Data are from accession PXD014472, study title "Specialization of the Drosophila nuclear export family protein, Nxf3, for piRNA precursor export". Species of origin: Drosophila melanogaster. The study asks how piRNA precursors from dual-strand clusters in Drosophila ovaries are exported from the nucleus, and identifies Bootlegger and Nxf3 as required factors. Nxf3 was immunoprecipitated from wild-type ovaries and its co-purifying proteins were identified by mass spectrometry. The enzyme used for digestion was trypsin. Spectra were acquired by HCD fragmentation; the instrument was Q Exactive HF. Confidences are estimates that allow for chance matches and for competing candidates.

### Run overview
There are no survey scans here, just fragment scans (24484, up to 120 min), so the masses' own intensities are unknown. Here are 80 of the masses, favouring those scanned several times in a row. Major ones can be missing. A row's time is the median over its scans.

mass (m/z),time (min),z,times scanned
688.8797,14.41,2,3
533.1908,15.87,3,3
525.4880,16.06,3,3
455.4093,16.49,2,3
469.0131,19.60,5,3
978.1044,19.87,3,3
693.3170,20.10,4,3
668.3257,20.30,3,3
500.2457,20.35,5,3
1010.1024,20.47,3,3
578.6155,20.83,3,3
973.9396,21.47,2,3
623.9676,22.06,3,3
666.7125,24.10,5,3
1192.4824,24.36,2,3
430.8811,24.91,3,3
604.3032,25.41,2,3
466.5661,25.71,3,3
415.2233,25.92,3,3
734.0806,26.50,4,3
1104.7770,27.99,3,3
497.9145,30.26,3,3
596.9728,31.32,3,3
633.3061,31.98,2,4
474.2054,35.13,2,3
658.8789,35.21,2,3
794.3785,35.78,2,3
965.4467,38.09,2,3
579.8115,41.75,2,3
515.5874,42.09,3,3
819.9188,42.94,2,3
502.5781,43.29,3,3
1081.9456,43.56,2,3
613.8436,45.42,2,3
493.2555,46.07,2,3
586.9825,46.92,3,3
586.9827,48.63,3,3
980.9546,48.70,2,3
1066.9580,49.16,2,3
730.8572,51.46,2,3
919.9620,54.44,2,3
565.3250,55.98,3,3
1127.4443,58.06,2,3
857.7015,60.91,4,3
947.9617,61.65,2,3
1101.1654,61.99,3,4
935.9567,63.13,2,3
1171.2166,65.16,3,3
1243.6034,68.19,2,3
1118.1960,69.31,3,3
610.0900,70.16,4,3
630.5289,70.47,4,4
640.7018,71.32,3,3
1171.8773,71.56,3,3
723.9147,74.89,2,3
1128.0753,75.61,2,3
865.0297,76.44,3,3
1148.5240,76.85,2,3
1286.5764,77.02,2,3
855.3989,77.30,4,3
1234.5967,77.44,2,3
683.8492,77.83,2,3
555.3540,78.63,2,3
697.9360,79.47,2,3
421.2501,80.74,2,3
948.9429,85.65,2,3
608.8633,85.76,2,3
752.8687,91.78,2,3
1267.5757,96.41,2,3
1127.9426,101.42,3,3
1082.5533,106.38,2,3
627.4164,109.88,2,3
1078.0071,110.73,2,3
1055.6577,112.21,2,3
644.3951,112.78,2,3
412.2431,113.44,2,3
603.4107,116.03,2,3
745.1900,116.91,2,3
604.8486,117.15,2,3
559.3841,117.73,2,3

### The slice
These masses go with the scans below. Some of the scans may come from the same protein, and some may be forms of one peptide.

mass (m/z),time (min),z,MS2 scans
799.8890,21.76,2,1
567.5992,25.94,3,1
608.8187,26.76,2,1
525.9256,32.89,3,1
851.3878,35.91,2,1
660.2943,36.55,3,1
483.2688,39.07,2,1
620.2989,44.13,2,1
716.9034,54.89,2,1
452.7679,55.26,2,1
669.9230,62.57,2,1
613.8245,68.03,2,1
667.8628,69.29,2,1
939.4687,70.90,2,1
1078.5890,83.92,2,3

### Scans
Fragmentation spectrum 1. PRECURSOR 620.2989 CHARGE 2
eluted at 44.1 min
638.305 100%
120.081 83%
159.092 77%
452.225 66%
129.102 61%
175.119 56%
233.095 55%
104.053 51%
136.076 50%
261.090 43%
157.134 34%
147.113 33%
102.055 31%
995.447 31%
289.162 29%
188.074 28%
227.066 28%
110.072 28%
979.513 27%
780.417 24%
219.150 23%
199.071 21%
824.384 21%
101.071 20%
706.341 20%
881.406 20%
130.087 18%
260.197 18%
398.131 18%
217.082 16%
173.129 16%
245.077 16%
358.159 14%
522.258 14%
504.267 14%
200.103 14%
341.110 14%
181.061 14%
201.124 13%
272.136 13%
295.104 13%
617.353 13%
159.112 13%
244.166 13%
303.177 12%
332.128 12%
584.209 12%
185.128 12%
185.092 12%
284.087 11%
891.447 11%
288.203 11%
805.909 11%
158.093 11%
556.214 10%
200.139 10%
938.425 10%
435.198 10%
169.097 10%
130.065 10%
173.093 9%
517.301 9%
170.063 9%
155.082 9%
Shortlist:
1. MEAQYLDELK (confident, 99%)
Source protein: Eukaryotic translation initiation factor 2A (eIF2A, Q9VNX8)
Fragment assignments: imm(Q) = 101.07, imm(E) = 102.06, imm(M) = 104.05, y1-18 = 129.10, y1-17 = 130.09, imm(Y) = 136.08, y1 = 147.11, a2 = 233.10, y2 = 260.20, b2 = 261.09, b3 = 332.13, internal-LDE = 358.16, y4 = 504.27, y5 = 617.35, y6 = 780.42, y7-17 = 891.45, y8 = 979.51

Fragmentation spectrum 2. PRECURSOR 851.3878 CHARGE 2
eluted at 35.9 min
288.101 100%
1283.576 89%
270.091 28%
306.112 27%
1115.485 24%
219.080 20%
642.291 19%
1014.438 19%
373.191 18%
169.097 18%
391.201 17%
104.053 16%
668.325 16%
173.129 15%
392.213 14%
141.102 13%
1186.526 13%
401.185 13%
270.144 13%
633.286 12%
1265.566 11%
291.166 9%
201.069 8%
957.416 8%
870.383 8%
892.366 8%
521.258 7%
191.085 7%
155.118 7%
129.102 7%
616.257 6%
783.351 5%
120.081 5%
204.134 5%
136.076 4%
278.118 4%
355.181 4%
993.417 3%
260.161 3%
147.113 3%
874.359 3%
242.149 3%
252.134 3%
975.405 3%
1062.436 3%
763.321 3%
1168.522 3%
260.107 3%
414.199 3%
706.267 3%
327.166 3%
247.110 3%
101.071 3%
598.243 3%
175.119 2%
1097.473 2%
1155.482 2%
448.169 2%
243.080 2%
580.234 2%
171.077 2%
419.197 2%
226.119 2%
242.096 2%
Shortlist:
1. MSSIPATGSSDFETSGK (confident, 99%)
Source protein: Charged multivesicular body protein 2b (CHMP2B, Q9VRJ5)
Fragment assignments: imm(M) = 104.05, imm(F) = 120.08, y1-18 = 129.10, internal-PA-28 = 141.10, y1 = 147.11, internal-PA = 169.10, a2 = 191.09, b2-18 = 201.07, y2 = 204.13, b2 = 219.08, internal-PAT-18 = 252.13, internal-PAT = 270.14, a3 = 278.12, b3-18 = 288.10, y3 = 291.17, b3 = 306.11, internal-PATG = 327.17, a4 = 391.20, y4 = 392.21, b4-18 = 401.19, internal-PATGS = 414.20, b4 = 419.20, y5 = 521.26, y13-18(2+) = 633.29, y13(2+) = 642.29, y6 = 668.33, y7 = 783.35, y8 = 870.38, y9 = 957.42, y10 = 1014.44, y11-18 = 1097.47, y11 = 1115.49, y12-18 = 1168.52, y12 = 1186.53, y13-18 = 1265.57, y13 = 1283.58

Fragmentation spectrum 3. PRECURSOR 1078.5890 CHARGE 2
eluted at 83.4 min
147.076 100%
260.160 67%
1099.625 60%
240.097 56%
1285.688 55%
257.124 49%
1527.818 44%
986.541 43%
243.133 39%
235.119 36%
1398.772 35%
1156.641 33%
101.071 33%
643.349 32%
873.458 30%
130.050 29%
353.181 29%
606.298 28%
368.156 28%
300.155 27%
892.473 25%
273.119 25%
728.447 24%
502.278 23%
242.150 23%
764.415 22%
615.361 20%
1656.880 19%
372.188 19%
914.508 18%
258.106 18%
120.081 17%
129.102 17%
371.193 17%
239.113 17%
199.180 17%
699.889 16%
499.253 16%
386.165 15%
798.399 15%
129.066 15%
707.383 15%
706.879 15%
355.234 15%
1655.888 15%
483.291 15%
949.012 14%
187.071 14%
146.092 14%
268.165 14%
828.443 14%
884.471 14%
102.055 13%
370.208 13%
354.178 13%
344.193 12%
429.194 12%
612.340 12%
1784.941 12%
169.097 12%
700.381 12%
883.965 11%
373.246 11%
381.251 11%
Shortlist:
1. GSGAVPHPAVLIGELEQQLLQ (confident, 99%)
Source protein: LP03737p1 (zip-RC, J7JVR0)
Fragment assignments: imm(Q) = 101.07, imm(E) = 102.06, y1-18 = 129.07, y1-17 = 130.05, y1 = 147.08, internal-PA = 169.10, internal-GE = 187.07, internal-PH = 235.12, internal-EQ-18 = 240.10, y2-18 = 242.15, y2-17 = 243.13, internal-QQ = 257.12, internal-EQ = 258.11, y2 = 260.16, internal-AVP = 268.17, b4 = 273.12, internal-IGE = 300.16, a5 = 344.19, internal-LEQ-18 = 353.18, b5-18 = 354.18, y3-18 = 355.23, internal-EQQ-18 = 368.16, internal-QQL = 370.21, internal-LEQ = 371.19, b5 = 372.19, y3 = 373.25, internal-PAVL = 381.25, internal-EQQ = 386.17, y4-18 = 483.29, internal-LEQQ = 499.25, internal-PHPAV = 502.28, b7 = 606.30, y5-17 = 612.34, internal-PHPAVL = 615.36, b14(2+) = 643.35, b15(2+) = 699.89, b16(2+) = 764.42, b17(2+) = 828.44, b10 = 873.46, b18-17(2+) = 883.97, b18-17(2+) 13C = 884.47, b18(2+) = 892.47, b19(2+) = 949.01, b11 = 986.54, b12 = 1099.63, b13 = 1156.64, b14 = 1285.69, b15 = 1398.77, b16 = 1527.82, b17 = 1655.89, b17 13C = 1656.88

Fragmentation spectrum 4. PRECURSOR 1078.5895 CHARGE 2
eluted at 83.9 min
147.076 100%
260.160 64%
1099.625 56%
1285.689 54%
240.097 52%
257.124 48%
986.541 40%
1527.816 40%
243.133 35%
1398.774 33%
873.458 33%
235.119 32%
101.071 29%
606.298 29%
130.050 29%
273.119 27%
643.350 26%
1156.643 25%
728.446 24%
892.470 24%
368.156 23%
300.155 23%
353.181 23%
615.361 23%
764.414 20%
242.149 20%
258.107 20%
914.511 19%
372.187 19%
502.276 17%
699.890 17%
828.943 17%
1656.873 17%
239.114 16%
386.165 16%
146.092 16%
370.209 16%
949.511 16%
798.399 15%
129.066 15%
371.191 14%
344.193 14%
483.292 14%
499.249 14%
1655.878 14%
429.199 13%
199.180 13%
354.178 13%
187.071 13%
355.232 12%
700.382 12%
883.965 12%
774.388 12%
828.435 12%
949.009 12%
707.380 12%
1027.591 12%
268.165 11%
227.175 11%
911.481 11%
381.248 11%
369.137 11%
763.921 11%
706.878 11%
Same precursor as scan 3. Shared peaks include scan 3's b16, b16(2+), b17, b17(2+), b18(2+), b19(2+), y1 and y2.
Shortlist:
1. GSGAVPHPAVLIGELEQQLLQ (confident, 99%)
Source protein: LP03737p1 (zip-RC, J7JVR0)
Fragment assignments: imm(Q) = 101.07, y1-18 = 129.07, y1-17 = 130.05, y1 = 147.08, internal-GE = 187.07, internal-LI-28 = 199.18, internal-LI = 227.18, internal-PH = 235.12, internal-EQ-18 = 240.10, y2-18 = 242.15, y2-17 = 243.13, internal-QQ = 257.12, internal-EQ = 258.11, y2 = 260.16, internal-AVP = 268.17, b4 = 273.12, internal-IGE = 300.16, a5 = 344.19, internal-LEQ-18 = 353.18, b5-18 = 354.18, y3-18 = 355.23, internal-EQQ-18 = 368.16, internal-QQL = 370.21, internal-LEQ = 371.19, b5 = 372.19, internal-PAVL = 381.25, internal-EQQ = 386.17, internal-GELE = 429.20, y4-18 = 483.29, internal-LEQQ = 499.25, internal-PHPAV = 502.28, b7 = 606.30, internal-PHPAVL = 615.36, b14(2+) = 643.35, b15(2+) = 699.89, b16(2+) = 764.41, b9 = 774.39, b17(2+) = 828.44, b17(2+) 13C = 828.94, b10 = 873.46, b18-17(2+) = 883.97, b18(2+) = 892.47, b19(2+) = 949.01, b19(2+) 13C = 949.51, b11 = 986.54, b12 = 1099.63, b13 = 1156.64, b14 = 1285.69, b15 = 1398.77, b16 = 1527.82, b17 = 1655.88, b17 13C = 1656.87

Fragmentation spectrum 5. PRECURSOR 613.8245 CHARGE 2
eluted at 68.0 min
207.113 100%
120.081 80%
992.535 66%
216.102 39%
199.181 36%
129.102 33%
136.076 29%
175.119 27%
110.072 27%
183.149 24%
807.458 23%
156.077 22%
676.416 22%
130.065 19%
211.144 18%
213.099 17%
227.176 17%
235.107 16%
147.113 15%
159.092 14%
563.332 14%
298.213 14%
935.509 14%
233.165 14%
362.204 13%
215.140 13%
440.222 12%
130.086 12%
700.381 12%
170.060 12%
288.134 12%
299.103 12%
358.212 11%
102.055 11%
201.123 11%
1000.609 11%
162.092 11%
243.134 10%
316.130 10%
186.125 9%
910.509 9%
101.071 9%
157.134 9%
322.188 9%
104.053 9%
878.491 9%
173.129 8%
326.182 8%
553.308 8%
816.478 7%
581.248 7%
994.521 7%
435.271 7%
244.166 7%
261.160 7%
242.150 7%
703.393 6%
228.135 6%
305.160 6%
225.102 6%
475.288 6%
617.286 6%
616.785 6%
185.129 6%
Shortlist:
1. SFGGAMLQLFR (confident, 99%)
Source protein: Alpha-1,3/1,6-mannosyltransferase ALG2 (Alg2, Q95SA2)
Fragment assignments: imm(Q) = 101.07, imm(M) = 104.05, imm(F) = 120.08, y1 = 175.12, a2 = 207.11, b2 = 235.11, y2-17 = 305.16, y2 = 322.19, y3 = 435.27, y4 = 563.33, y5 = 676.42, y6 = 807.46, y7 = 878.49, y8 = 935.51, y9 = 992.54

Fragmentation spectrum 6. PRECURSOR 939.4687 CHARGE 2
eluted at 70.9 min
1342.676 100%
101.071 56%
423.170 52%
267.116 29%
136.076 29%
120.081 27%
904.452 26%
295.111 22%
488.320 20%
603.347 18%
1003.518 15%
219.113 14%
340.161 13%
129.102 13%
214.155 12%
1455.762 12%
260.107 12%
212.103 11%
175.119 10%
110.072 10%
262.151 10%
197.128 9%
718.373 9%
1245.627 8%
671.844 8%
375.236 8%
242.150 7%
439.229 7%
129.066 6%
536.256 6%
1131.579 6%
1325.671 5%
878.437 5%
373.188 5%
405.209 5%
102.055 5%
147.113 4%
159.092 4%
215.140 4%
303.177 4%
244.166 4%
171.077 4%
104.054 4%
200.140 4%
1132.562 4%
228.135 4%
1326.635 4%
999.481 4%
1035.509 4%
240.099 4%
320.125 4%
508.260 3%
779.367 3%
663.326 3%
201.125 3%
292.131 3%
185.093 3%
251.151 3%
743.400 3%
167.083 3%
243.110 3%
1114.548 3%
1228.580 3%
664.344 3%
Shortlist:
1. YMQLPNQVWDDIISR (confident, 99%)
Source protein: Exportin-1 (emb, Q9TVM2)
Fragment assignments: imm(Q) = 101.07, imm(M) = 104.05, imm(Y) = 136.08, imm(W) = 159.09, y1 = 175.12, internal-QV-28 = 200.14, internal-IS = 201.13, internal-PN = 212.10, internal-QL-28 = 214.16, internal-QV = 228.14, internal-QL = 242.15, internal-NQ = 243.11, internal-MQ = 260.11, y2 = 262.15, a2 = 267.12, b2 = 295.11, internal-PNQ = 340.16, internal-MQL = 373.19, y3 = 375.24, b3 = 423.17, internal-PNQV = 439.23, y4 = 488.32, a4 = 508.26, b4 = 536.26, y5 = 603.35, y11-17(2+) = 663.33, y11(2+) = 671.84, y6 = 718.37, y7 = 904.45, y8 = 1003.52, y9-17 = 1114.55, y9 = 1131.58, y10 = 1245.63, y11 = 1342.68, y12 = 1455.76

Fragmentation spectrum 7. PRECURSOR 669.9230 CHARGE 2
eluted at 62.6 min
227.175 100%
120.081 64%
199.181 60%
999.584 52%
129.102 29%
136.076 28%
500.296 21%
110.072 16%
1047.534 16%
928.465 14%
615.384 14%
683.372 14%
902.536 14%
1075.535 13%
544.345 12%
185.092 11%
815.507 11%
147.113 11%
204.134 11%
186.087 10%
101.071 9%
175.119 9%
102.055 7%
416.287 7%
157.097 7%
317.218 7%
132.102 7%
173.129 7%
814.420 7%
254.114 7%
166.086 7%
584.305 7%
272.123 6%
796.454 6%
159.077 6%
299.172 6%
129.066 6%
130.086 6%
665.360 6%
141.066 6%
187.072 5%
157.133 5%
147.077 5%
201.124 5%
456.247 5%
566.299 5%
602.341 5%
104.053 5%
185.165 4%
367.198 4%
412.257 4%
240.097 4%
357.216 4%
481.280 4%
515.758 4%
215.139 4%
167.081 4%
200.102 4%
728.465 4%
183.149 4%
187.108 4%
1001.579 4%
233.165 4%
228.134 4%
Shortlist:
1. ILIPSSIAGAVIGK (confident, 99%)
Source protein: Bancal protein (HnRNP-K, Q7KHL0)
Fragment assignments: internal-AG-28 = 101.07, internal-AG = 129.07, y1-18 = 129.10, y1-17 = 130.09, y1 = 147.11, internal-PS-28 = 157.10, internal-PS-18 = 167.08, internal-SI-28 = 173.13, internal-PS = 185.09, y2-17 = 187.11, a2 = 199.18, internal-AGA = 200.10, internal-SI = 201.12, y2 = 204.13, b2 = 227.18, internal-GAV = 228.13, internal-PSS-18 = 254.11, internal-PSS = 272.12, internal-AGAV = 299.17, y3 = 317.22, y4 = 416.29, internal-PSSIA = 456.25, y11(2+) = 500.30, y6 = 544.35, y7 = 615.38, y8 = 728.47, y10 = 902.54, y11 = 999.58

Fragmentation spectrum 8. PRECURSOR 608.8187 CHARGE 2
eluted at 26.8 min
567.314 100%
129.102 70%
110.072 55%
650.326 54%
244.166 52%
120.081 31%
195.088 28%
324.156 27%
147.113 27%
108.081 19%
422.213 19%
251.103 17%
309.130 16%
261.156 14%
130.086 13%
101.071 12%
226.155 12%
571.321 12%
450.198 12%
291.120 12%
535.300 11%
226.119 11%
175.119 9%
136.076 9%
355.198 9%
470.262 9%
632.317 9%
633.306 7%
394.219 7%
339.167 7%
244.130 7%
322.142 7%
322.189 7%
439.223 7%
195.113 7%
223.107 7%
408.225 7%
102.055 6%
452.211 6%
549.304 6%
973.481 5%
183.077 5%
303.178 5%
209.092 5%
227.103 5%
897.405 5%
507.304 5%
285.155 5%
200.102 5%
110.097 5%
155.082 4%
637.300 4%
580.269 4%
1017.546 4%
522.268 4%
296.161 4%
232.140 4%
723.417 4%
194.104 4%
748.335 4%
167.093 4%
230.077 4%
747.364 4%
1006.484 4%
Shortlist:
1. HGNLIDPPEPK (confident, 99%)
Source protein: Mitochondrial transcription factor A, isoform B (TFAM, Q86BR8)
Fragment assignments: imm(E) = 102.06, imm(H) = 110.07, y1-18 = 129.10, y1-17 = 130.09, y1 = 147.11, a2 = 167.09, b2 = 195.09, internal-PP = 195.11, internal-PE-18 = 209.09, y2-18 = 226.16, internal-PE = 227.10, y2 = 244.17, internal-GNL = 285.16, b3-18 = 291.12, b3 = 309.13, internal-PPE = 324.16, y3-18 = 355.20, a4 = 394.22, b4 = 422.21, y4 = 470.26, a5 = 507.30, b5 = 535.30, y5-18 = 549.30, y5 = 567.31, b6-18 = 632.32, b6-17 = 633.31, b6 = 650.33, b9 = 973.48

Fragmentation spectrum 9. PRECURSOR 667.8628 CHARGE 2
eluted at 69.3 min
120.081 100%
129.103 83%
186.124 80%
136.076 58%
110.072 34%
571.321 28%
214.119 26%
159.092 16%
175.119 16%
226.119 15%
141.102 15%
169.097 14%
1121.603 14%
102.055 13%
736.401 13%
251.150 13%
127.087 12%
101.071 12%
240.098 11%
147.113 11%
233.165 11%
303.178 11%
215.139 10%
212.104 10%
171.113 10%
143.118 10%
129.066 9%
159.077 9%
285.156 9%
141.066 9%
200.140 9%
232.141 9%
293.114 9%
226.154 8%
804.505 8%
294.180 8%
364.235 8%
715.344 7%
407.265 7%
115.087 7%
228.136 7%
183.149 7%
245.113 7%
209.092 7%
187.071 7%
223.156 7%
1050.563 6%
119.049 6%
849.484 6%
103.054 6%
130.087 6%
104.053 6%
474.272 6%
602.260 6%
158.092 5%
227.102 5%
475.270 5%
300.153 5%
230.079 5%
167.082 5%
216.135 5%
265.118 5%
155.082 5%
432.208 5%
Shortlist:
1. NVADMGLNILFK (confident, 99%)
Source protein: Exportin-1 (emb, Q9TVM2)
Fragment assignments: imm(M) = 104.05, imm(F) = 120.08, y1-18 = 129.10, y1-17 = 130.09, y1 = 147.11, a2 = 186.12, b2 = 214.12, b3 = 285.16, y2 = 294.18, y3 = 407.27, y7 = 804.51, y9 = 1050.56, y10 = 1121.60

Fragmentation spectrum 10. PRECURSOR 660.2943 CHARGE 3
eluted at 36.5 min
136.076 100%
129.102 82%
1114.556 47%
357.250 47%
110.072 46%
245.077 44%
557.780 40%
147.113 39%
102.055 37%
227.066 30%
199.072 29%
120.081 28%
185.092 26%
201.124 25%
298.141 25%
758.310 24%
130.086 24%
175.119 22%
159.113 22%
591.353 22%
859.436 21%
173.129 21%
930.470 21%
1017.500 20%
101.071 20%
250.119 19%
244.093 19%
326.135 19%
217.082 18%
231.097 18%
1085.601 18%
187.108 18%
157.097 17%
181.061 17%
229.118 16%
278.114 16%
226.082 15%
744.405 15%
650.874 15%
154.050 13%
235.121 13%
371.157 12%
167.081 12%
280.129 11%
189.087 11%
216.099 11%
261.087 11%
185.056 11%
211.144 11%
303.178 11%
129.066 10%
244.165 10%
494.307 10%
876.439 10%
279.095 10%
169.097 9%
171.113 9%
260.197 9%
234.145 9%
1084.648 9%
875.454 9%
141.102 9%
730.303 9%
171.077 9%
Shortlist:
1. EDVENYDPSADSYHPLK (confident, 99%)
Source protein: DNA ligase 1 (DNAlig1, Q9W1H4)
Fragment assignments: a1 = 102.06, imm(H) = 110.07, y1-18 = 129.10, y1-17 = 130.09, imm(Y) = 136.08, y1 = 147.11, internal-PS-28 = 157.10, internal-PS-18 = 167.08, internal-PS = 185.09, internal-VE-28 = 201.12, internal-PL = 211.14, internal-EN-28 = 216.10, a2 = 217.08, internal-EN-18 = 226.08, b2-18 = 227.07, internal-VE = 229.12, internal-HP = 235.12, internal-EN = 244.09, b2 = 245.08, internal-NY-28 = 250.12, y2 = 260.20, internal-NY = 278.11, b3-18 = 326.14, y3 = 357.25, internal-DPSA = 371.16, y4 = 494.31, y10(2+) = 557.78, y6 = 744.41, y7 = 859.44, y8 = 930.47, y9 = 1017.50, y10 = 1114.56

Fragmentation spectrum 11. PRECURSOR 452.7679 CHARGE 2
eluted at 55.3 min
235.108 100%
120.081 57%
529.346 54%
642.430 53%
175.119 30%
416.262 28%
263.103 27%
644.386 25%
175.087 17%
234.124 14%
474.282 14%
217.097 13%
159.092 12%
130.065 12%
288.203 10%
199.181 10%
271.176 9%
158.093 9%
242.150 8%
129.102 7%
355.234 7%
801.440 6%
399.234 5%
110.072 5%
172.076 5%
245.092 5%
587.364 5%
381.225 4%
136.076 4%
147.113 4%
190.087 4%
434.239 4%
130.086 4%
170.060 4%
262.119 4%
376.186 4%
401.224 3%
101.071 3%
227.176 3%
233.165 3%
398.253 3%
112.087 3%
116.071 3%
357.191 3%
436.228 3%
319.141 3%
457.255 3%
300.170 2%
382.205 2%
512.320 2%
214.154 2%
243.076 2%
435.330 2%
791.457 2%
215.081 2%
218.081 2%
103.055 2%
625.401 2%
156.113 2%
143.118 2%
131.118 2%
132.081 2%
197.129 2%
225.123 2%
Shortlist:
1. DFLIQIR (confident, 99%)
Source protein: Exportin-1 (emb, Q9TVM2)
Fragment assignments: imm(Q) = 101.07, imm(R-17) = 112.09, imm(F) = 120.08, y1-17 = 158.09, y1 = 175.12, internal-LI-28 = 199.18, internal-IQ-28 = 214.15, internal-LI = 227.18, a2 = 235.11, internal-IQ = 242.15, b2-18 = 245.09, b2 = 263.10, y2-17 = 271.18, y2 = 288.20, internal-LIQ = 355.23, b3 = 376.19, y3-18 = 398.25, y3-17 = 399.23, y3 = 416.26, y4-17 = 512.32, y4 = 529.35, y5-17 = 625.40, y5 = 642.43

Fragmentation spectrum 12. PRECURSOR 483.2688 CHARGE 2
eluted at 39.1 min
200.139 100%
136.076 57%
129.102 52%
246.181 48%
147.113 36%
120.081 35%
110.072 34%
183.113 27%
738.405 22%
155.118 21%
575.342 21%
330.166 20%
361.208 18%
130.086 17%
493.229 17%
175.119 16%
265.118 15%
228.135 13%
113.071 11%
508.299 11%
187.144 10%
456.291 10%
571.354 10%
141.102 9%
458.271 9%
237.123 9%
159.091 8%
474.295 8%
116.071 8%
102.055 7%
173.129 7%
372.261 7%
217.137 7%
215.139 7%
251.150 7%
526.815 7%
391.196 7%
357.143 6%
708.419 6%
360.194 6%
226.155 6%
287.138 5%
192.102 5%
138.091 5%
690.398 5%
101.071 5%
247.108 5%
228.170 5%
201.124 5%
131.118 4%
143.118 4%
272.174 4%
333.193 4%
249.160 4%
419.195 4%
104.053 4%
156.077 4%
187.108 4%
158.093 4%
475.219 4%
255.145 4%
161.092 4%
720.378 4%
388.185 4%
Shortlist:
1. NLYTIDVK (confident, 99%)
Source protein: Probable aminoacyl tRNA synthase complex-interacting multifunctional protein 2 (AIMP2, Q9VUR3)
Fragment assignments: y1-18 = 129.10, y1-17 = 130.09, imm(Y) = 136.08, y1 = 147.11, internal-TI-28 = 187.14, a2 = 200.14, internal-TI = 215.14, b2 = 228.14, y2-18 = 228.17, internal-YT-28 = 237.12, y2 = 246.18, internal-YT-18 = 247.11, internal-YT = 265.12, internal-TID = 330.17, y3 = 361.21, b3 = 391.20, y4 = 474.30, b4-17 = 475.22, internal-YTID = 493.23, y5 = 575.34, y6 = 738.41

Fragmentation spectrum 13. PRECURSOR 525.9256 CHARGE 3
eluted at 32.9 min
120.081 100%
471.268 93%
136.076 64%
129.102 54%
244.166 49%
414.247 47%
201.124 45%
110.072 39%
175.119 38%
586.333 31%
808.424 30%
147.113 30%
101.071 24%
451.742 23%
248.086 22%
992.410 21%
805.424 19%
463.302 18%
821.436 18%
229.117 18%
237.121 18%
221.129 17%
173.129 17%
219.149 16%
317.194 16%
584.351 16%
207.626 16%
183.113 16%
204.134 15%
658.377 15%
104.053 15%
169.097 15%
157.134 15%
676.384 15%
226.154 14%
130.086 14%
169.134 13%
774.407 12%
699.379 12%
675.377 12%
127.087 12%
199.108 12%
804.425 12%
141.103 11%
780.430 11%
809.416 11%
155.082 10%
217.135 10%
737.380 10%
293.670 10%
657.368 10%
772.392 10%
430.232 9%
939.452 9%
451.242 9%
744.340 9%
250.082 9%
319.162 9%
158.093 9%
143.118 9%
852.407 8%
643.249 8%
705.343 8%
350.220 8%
Shortlist:
1. TFTHSTMADIGPAAR (probable, 90%)
Source protein: Probable aminoacyl tRNA synthase complex-interacting multifunctional protein 2 (AIMP2, Q9VUR3)
Fragment assignments: imm(M) = 104.05, imm(H) = 110.07, imm(F) = 120.08, y1-17 = 158.09, y1 = 175.12, y4(2+) = 207.63, a2 = 221.13, y3 = 317.19, y4 = 414.25, y5 = 471.27, y6 = 584.35, y7 = 699.38, b9 = 992.41

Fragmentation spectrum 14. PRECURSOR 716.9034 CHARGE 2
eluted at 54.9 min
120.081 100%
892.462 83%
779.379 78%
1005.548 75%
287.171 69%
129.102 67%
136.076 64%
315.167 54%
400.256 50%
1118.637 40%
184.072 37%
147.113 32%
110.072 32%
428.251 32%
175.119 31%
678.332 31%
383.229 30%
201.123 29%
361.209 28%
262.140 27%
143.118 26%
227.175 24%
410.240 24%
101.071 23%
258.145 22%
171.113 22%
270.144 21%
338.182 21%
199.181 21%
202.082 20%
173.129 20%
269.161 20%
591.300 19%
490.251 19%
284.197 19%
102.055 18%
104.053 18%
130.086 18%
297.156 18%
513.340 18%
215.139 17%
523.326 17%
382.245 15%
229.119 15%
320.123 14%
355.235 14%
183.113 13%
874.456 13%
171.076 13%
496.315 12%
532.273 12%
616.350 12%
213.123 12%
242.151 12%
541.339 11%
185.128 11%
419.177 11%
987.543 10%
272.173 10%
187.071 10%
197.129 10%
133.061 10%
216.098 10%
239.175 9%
Shortlist:
1. GSGLLLLTSTEVDK (confident, 99%)
Source protein: Eukaryotic translation initiation factor 2A (eIF2A, Q9VNX8)
Fragment assignments: imm(E) = 102.06, y1-18 = 129.10, y1-17 = 130.09, internal-GL-28 = 143.12, y1 = 147.11, internal-GL = 171.11, b3-18 = 184.07, internal-LT-18 = 197.13, internal-LL-28 = 199.18, internal-EV-28 = 201.12, b3 = 202.08, internal-LT = 215.14, internal-LL = 227.18, internal-EV = 229.12, internal-SGL = 258.15, y2 = 262.14, internal-GLL = 284.20, a4 = 287.17, b4-18 = 297.16, b4 = 315.17, y3 = 361.21, a5 = 400.26, b5-18 = 410.24, internal-TSTE = 419.18, b5 = 428.25, y4 = 490.25, a6 = 513.34, b6-18 = 523.33, b6 = 541.34, y5 = 591.30, y6 = 678.33, y7 = 779.38, y8-18 = 874.46, y8 = 892.46, y9-18 = 987.54, y9 = 1005.55, y10 = 1118.64

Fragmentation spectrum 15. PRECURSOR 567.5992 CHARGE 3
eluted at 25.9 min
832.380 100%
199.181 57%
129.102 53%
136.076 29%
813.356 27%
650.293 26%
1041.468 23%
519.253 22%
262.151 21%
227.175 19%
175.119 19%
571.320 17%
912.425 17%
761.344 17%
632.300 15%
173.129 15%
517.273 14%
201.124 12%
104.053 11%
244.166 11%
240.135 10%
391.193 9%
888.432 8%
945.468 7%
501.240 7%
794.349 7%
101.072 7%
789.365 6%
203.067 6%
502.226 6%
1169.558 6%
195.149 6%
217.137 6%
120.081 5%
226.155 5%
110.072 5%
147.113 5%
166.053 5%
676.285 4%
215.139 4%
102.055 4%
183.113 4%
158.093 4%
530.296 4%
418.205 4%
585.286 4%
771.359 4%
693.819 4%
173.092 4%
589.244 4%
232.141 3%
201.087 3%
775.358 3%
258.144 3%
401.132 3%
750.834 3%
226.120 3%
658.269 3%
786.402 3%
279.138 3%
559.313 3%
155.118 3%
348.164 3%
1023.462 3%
Shortlist:
1. LSDSEKEVYMQESR (confident, 99%)
Source protein: Mitochondrial transcription factor A, isoform B (TFAM, Q86BR8)
Fragment assignments: imm(Q) = 101.07, imm(E) = 102.06, imm(M) = 104.05, imm(Y) = 136.08, y1-17 = 158.09, a2 = 173.13, y1 = 175.12, b2-18 = 183.11, b2 = 201.12, internal-SD = 203.07, internal-EK-18 = 240.14, internal-EK = 258.14, y2 = 262.15, y3 = 391.19, y4-18 = 501.24, y4-17 = 502.23, y4 = 519.25, y9(2+) = 585.29, y5 = 650.29, y12(2+) = 750.83, b7-18 = 771.36, b7 = 789.37, y13(2+) = 794.35, y6 = 813.36, b8 = 888.43, y7 = 912.43, y8-18 = 1023.46, y8 = 1041.47, y9 = 1169.56

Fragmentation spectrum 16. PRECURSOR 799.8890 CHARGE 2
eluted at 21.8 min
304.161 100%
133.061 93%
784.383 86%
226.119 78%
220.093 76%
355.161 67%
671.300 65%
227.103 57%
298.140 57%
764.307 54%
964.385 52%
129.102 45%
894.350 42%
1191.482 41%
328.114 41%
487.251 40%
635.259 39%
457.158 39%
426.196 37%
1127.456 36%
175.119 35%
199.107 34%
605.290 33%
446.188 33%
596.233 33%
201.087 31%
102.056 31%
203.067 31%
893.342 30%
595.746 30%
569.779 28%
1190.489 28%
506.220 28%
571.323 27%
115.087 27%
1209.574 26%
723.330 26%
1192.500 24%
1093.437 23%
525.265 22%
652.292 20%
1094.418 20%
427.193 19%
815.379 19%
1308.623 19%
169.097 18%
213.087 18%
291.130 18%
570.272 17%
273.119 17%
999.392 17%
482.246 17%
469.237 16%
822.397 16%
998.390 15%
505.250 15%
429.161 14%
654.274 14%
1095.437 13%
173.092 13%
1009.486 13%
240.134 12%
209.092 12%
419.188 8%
Shortlist:
1. KQTEPAEPQEAVASN (confident, 99%)
Source protein: Large ribosomal subunit protein uL1m (mRpL1, Q9VHT5)
Fragment assignments: imm(E) = 102.06, y1 = 133.06, y2-17 = 203.07, y2 = 220.09, b2-17 = 240.13, y3-18 = 273.12, y3 = 291.13, internal-EPA = 298.14, internal-EPQ = 355.16, internal-AEPQ = 426.20, b4-18 = 469.24, b4 = 487.25, b9(2+) = 505.25, internal-PQEAV = 525.27, b11(2+) = 605.29, internal-PAEPQE = 652.29, b7 = 784.38, b9 = 1009.49, b11 = 1209.57

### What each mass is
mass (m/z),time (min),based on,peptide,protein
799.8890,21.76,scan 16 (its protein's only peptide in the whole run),KQTEPAEPQEAVASN,mRpL1 (rests on one peptide)
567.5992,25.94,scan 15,LSDSEKEVYMQESR,TFAM
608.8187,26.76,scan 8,HGNLIDPPEPK,TFAM
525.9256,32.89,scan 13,TFTHSTMADIGPAAR,AIMP2
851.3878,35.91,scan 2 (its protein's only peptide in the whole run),MSSIPATGSSDFETSGK,CHMP2B (rests on one peptide)
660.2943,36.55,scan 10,EDVENYDPSADSYHPLK,DNAlig1
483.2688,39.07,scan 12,NLYTIDVK,AIMP2
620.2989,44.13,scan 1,MEAQYLDELK,eIF2A
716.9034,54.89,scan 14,GSGLLLLTSTEVDK,eIF2A
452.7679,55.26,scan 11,DFLIQIR,emb
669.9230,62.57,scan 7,ILIPSSIAGAVIGK,HnRNP-K
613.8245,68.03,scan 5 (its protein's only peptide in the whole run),SFGGAMLQLFR,Alg2 (rests on one peptide)
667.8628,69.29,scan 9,NVADMGLNILFK,emb
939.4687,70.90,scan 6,YMQLPNQVWDDIISR,emb
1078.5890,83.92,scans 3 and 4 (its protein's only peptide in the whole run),GSGAVPHPAVLIGELEQQLLQ,zip-RC (rests on one peptide)

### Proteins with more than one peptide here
- Scans 1 and 14: 2 peptides of Eukaryotic translation initiation factor 2A (eIF2A, Q9VNX8). These scans cover residues 248-261 and 623-632 of its 638 residues.
- Scans 6, 9 and 11: 3 peptides of Exportin-1 (emb, Q9TVM2). These scans cover residues 649-663, 881-892 and 1008-1014 of its 1063 residues.
- Scans 8 and 15: 2 peptides of Mitochondrial transcription factor A, isoform B (TFAM, Q86BR8). These scans cover residues 223-236 and 264-274 of its 284 residues.
- Scans 12 and 13: 2 peptides of Probable aminoacyl tRNA synthase complex-interacting multifunctional protein 2 (AIMP2, Q9VUR3). These scans cover residues 161-183 of its 334 residues.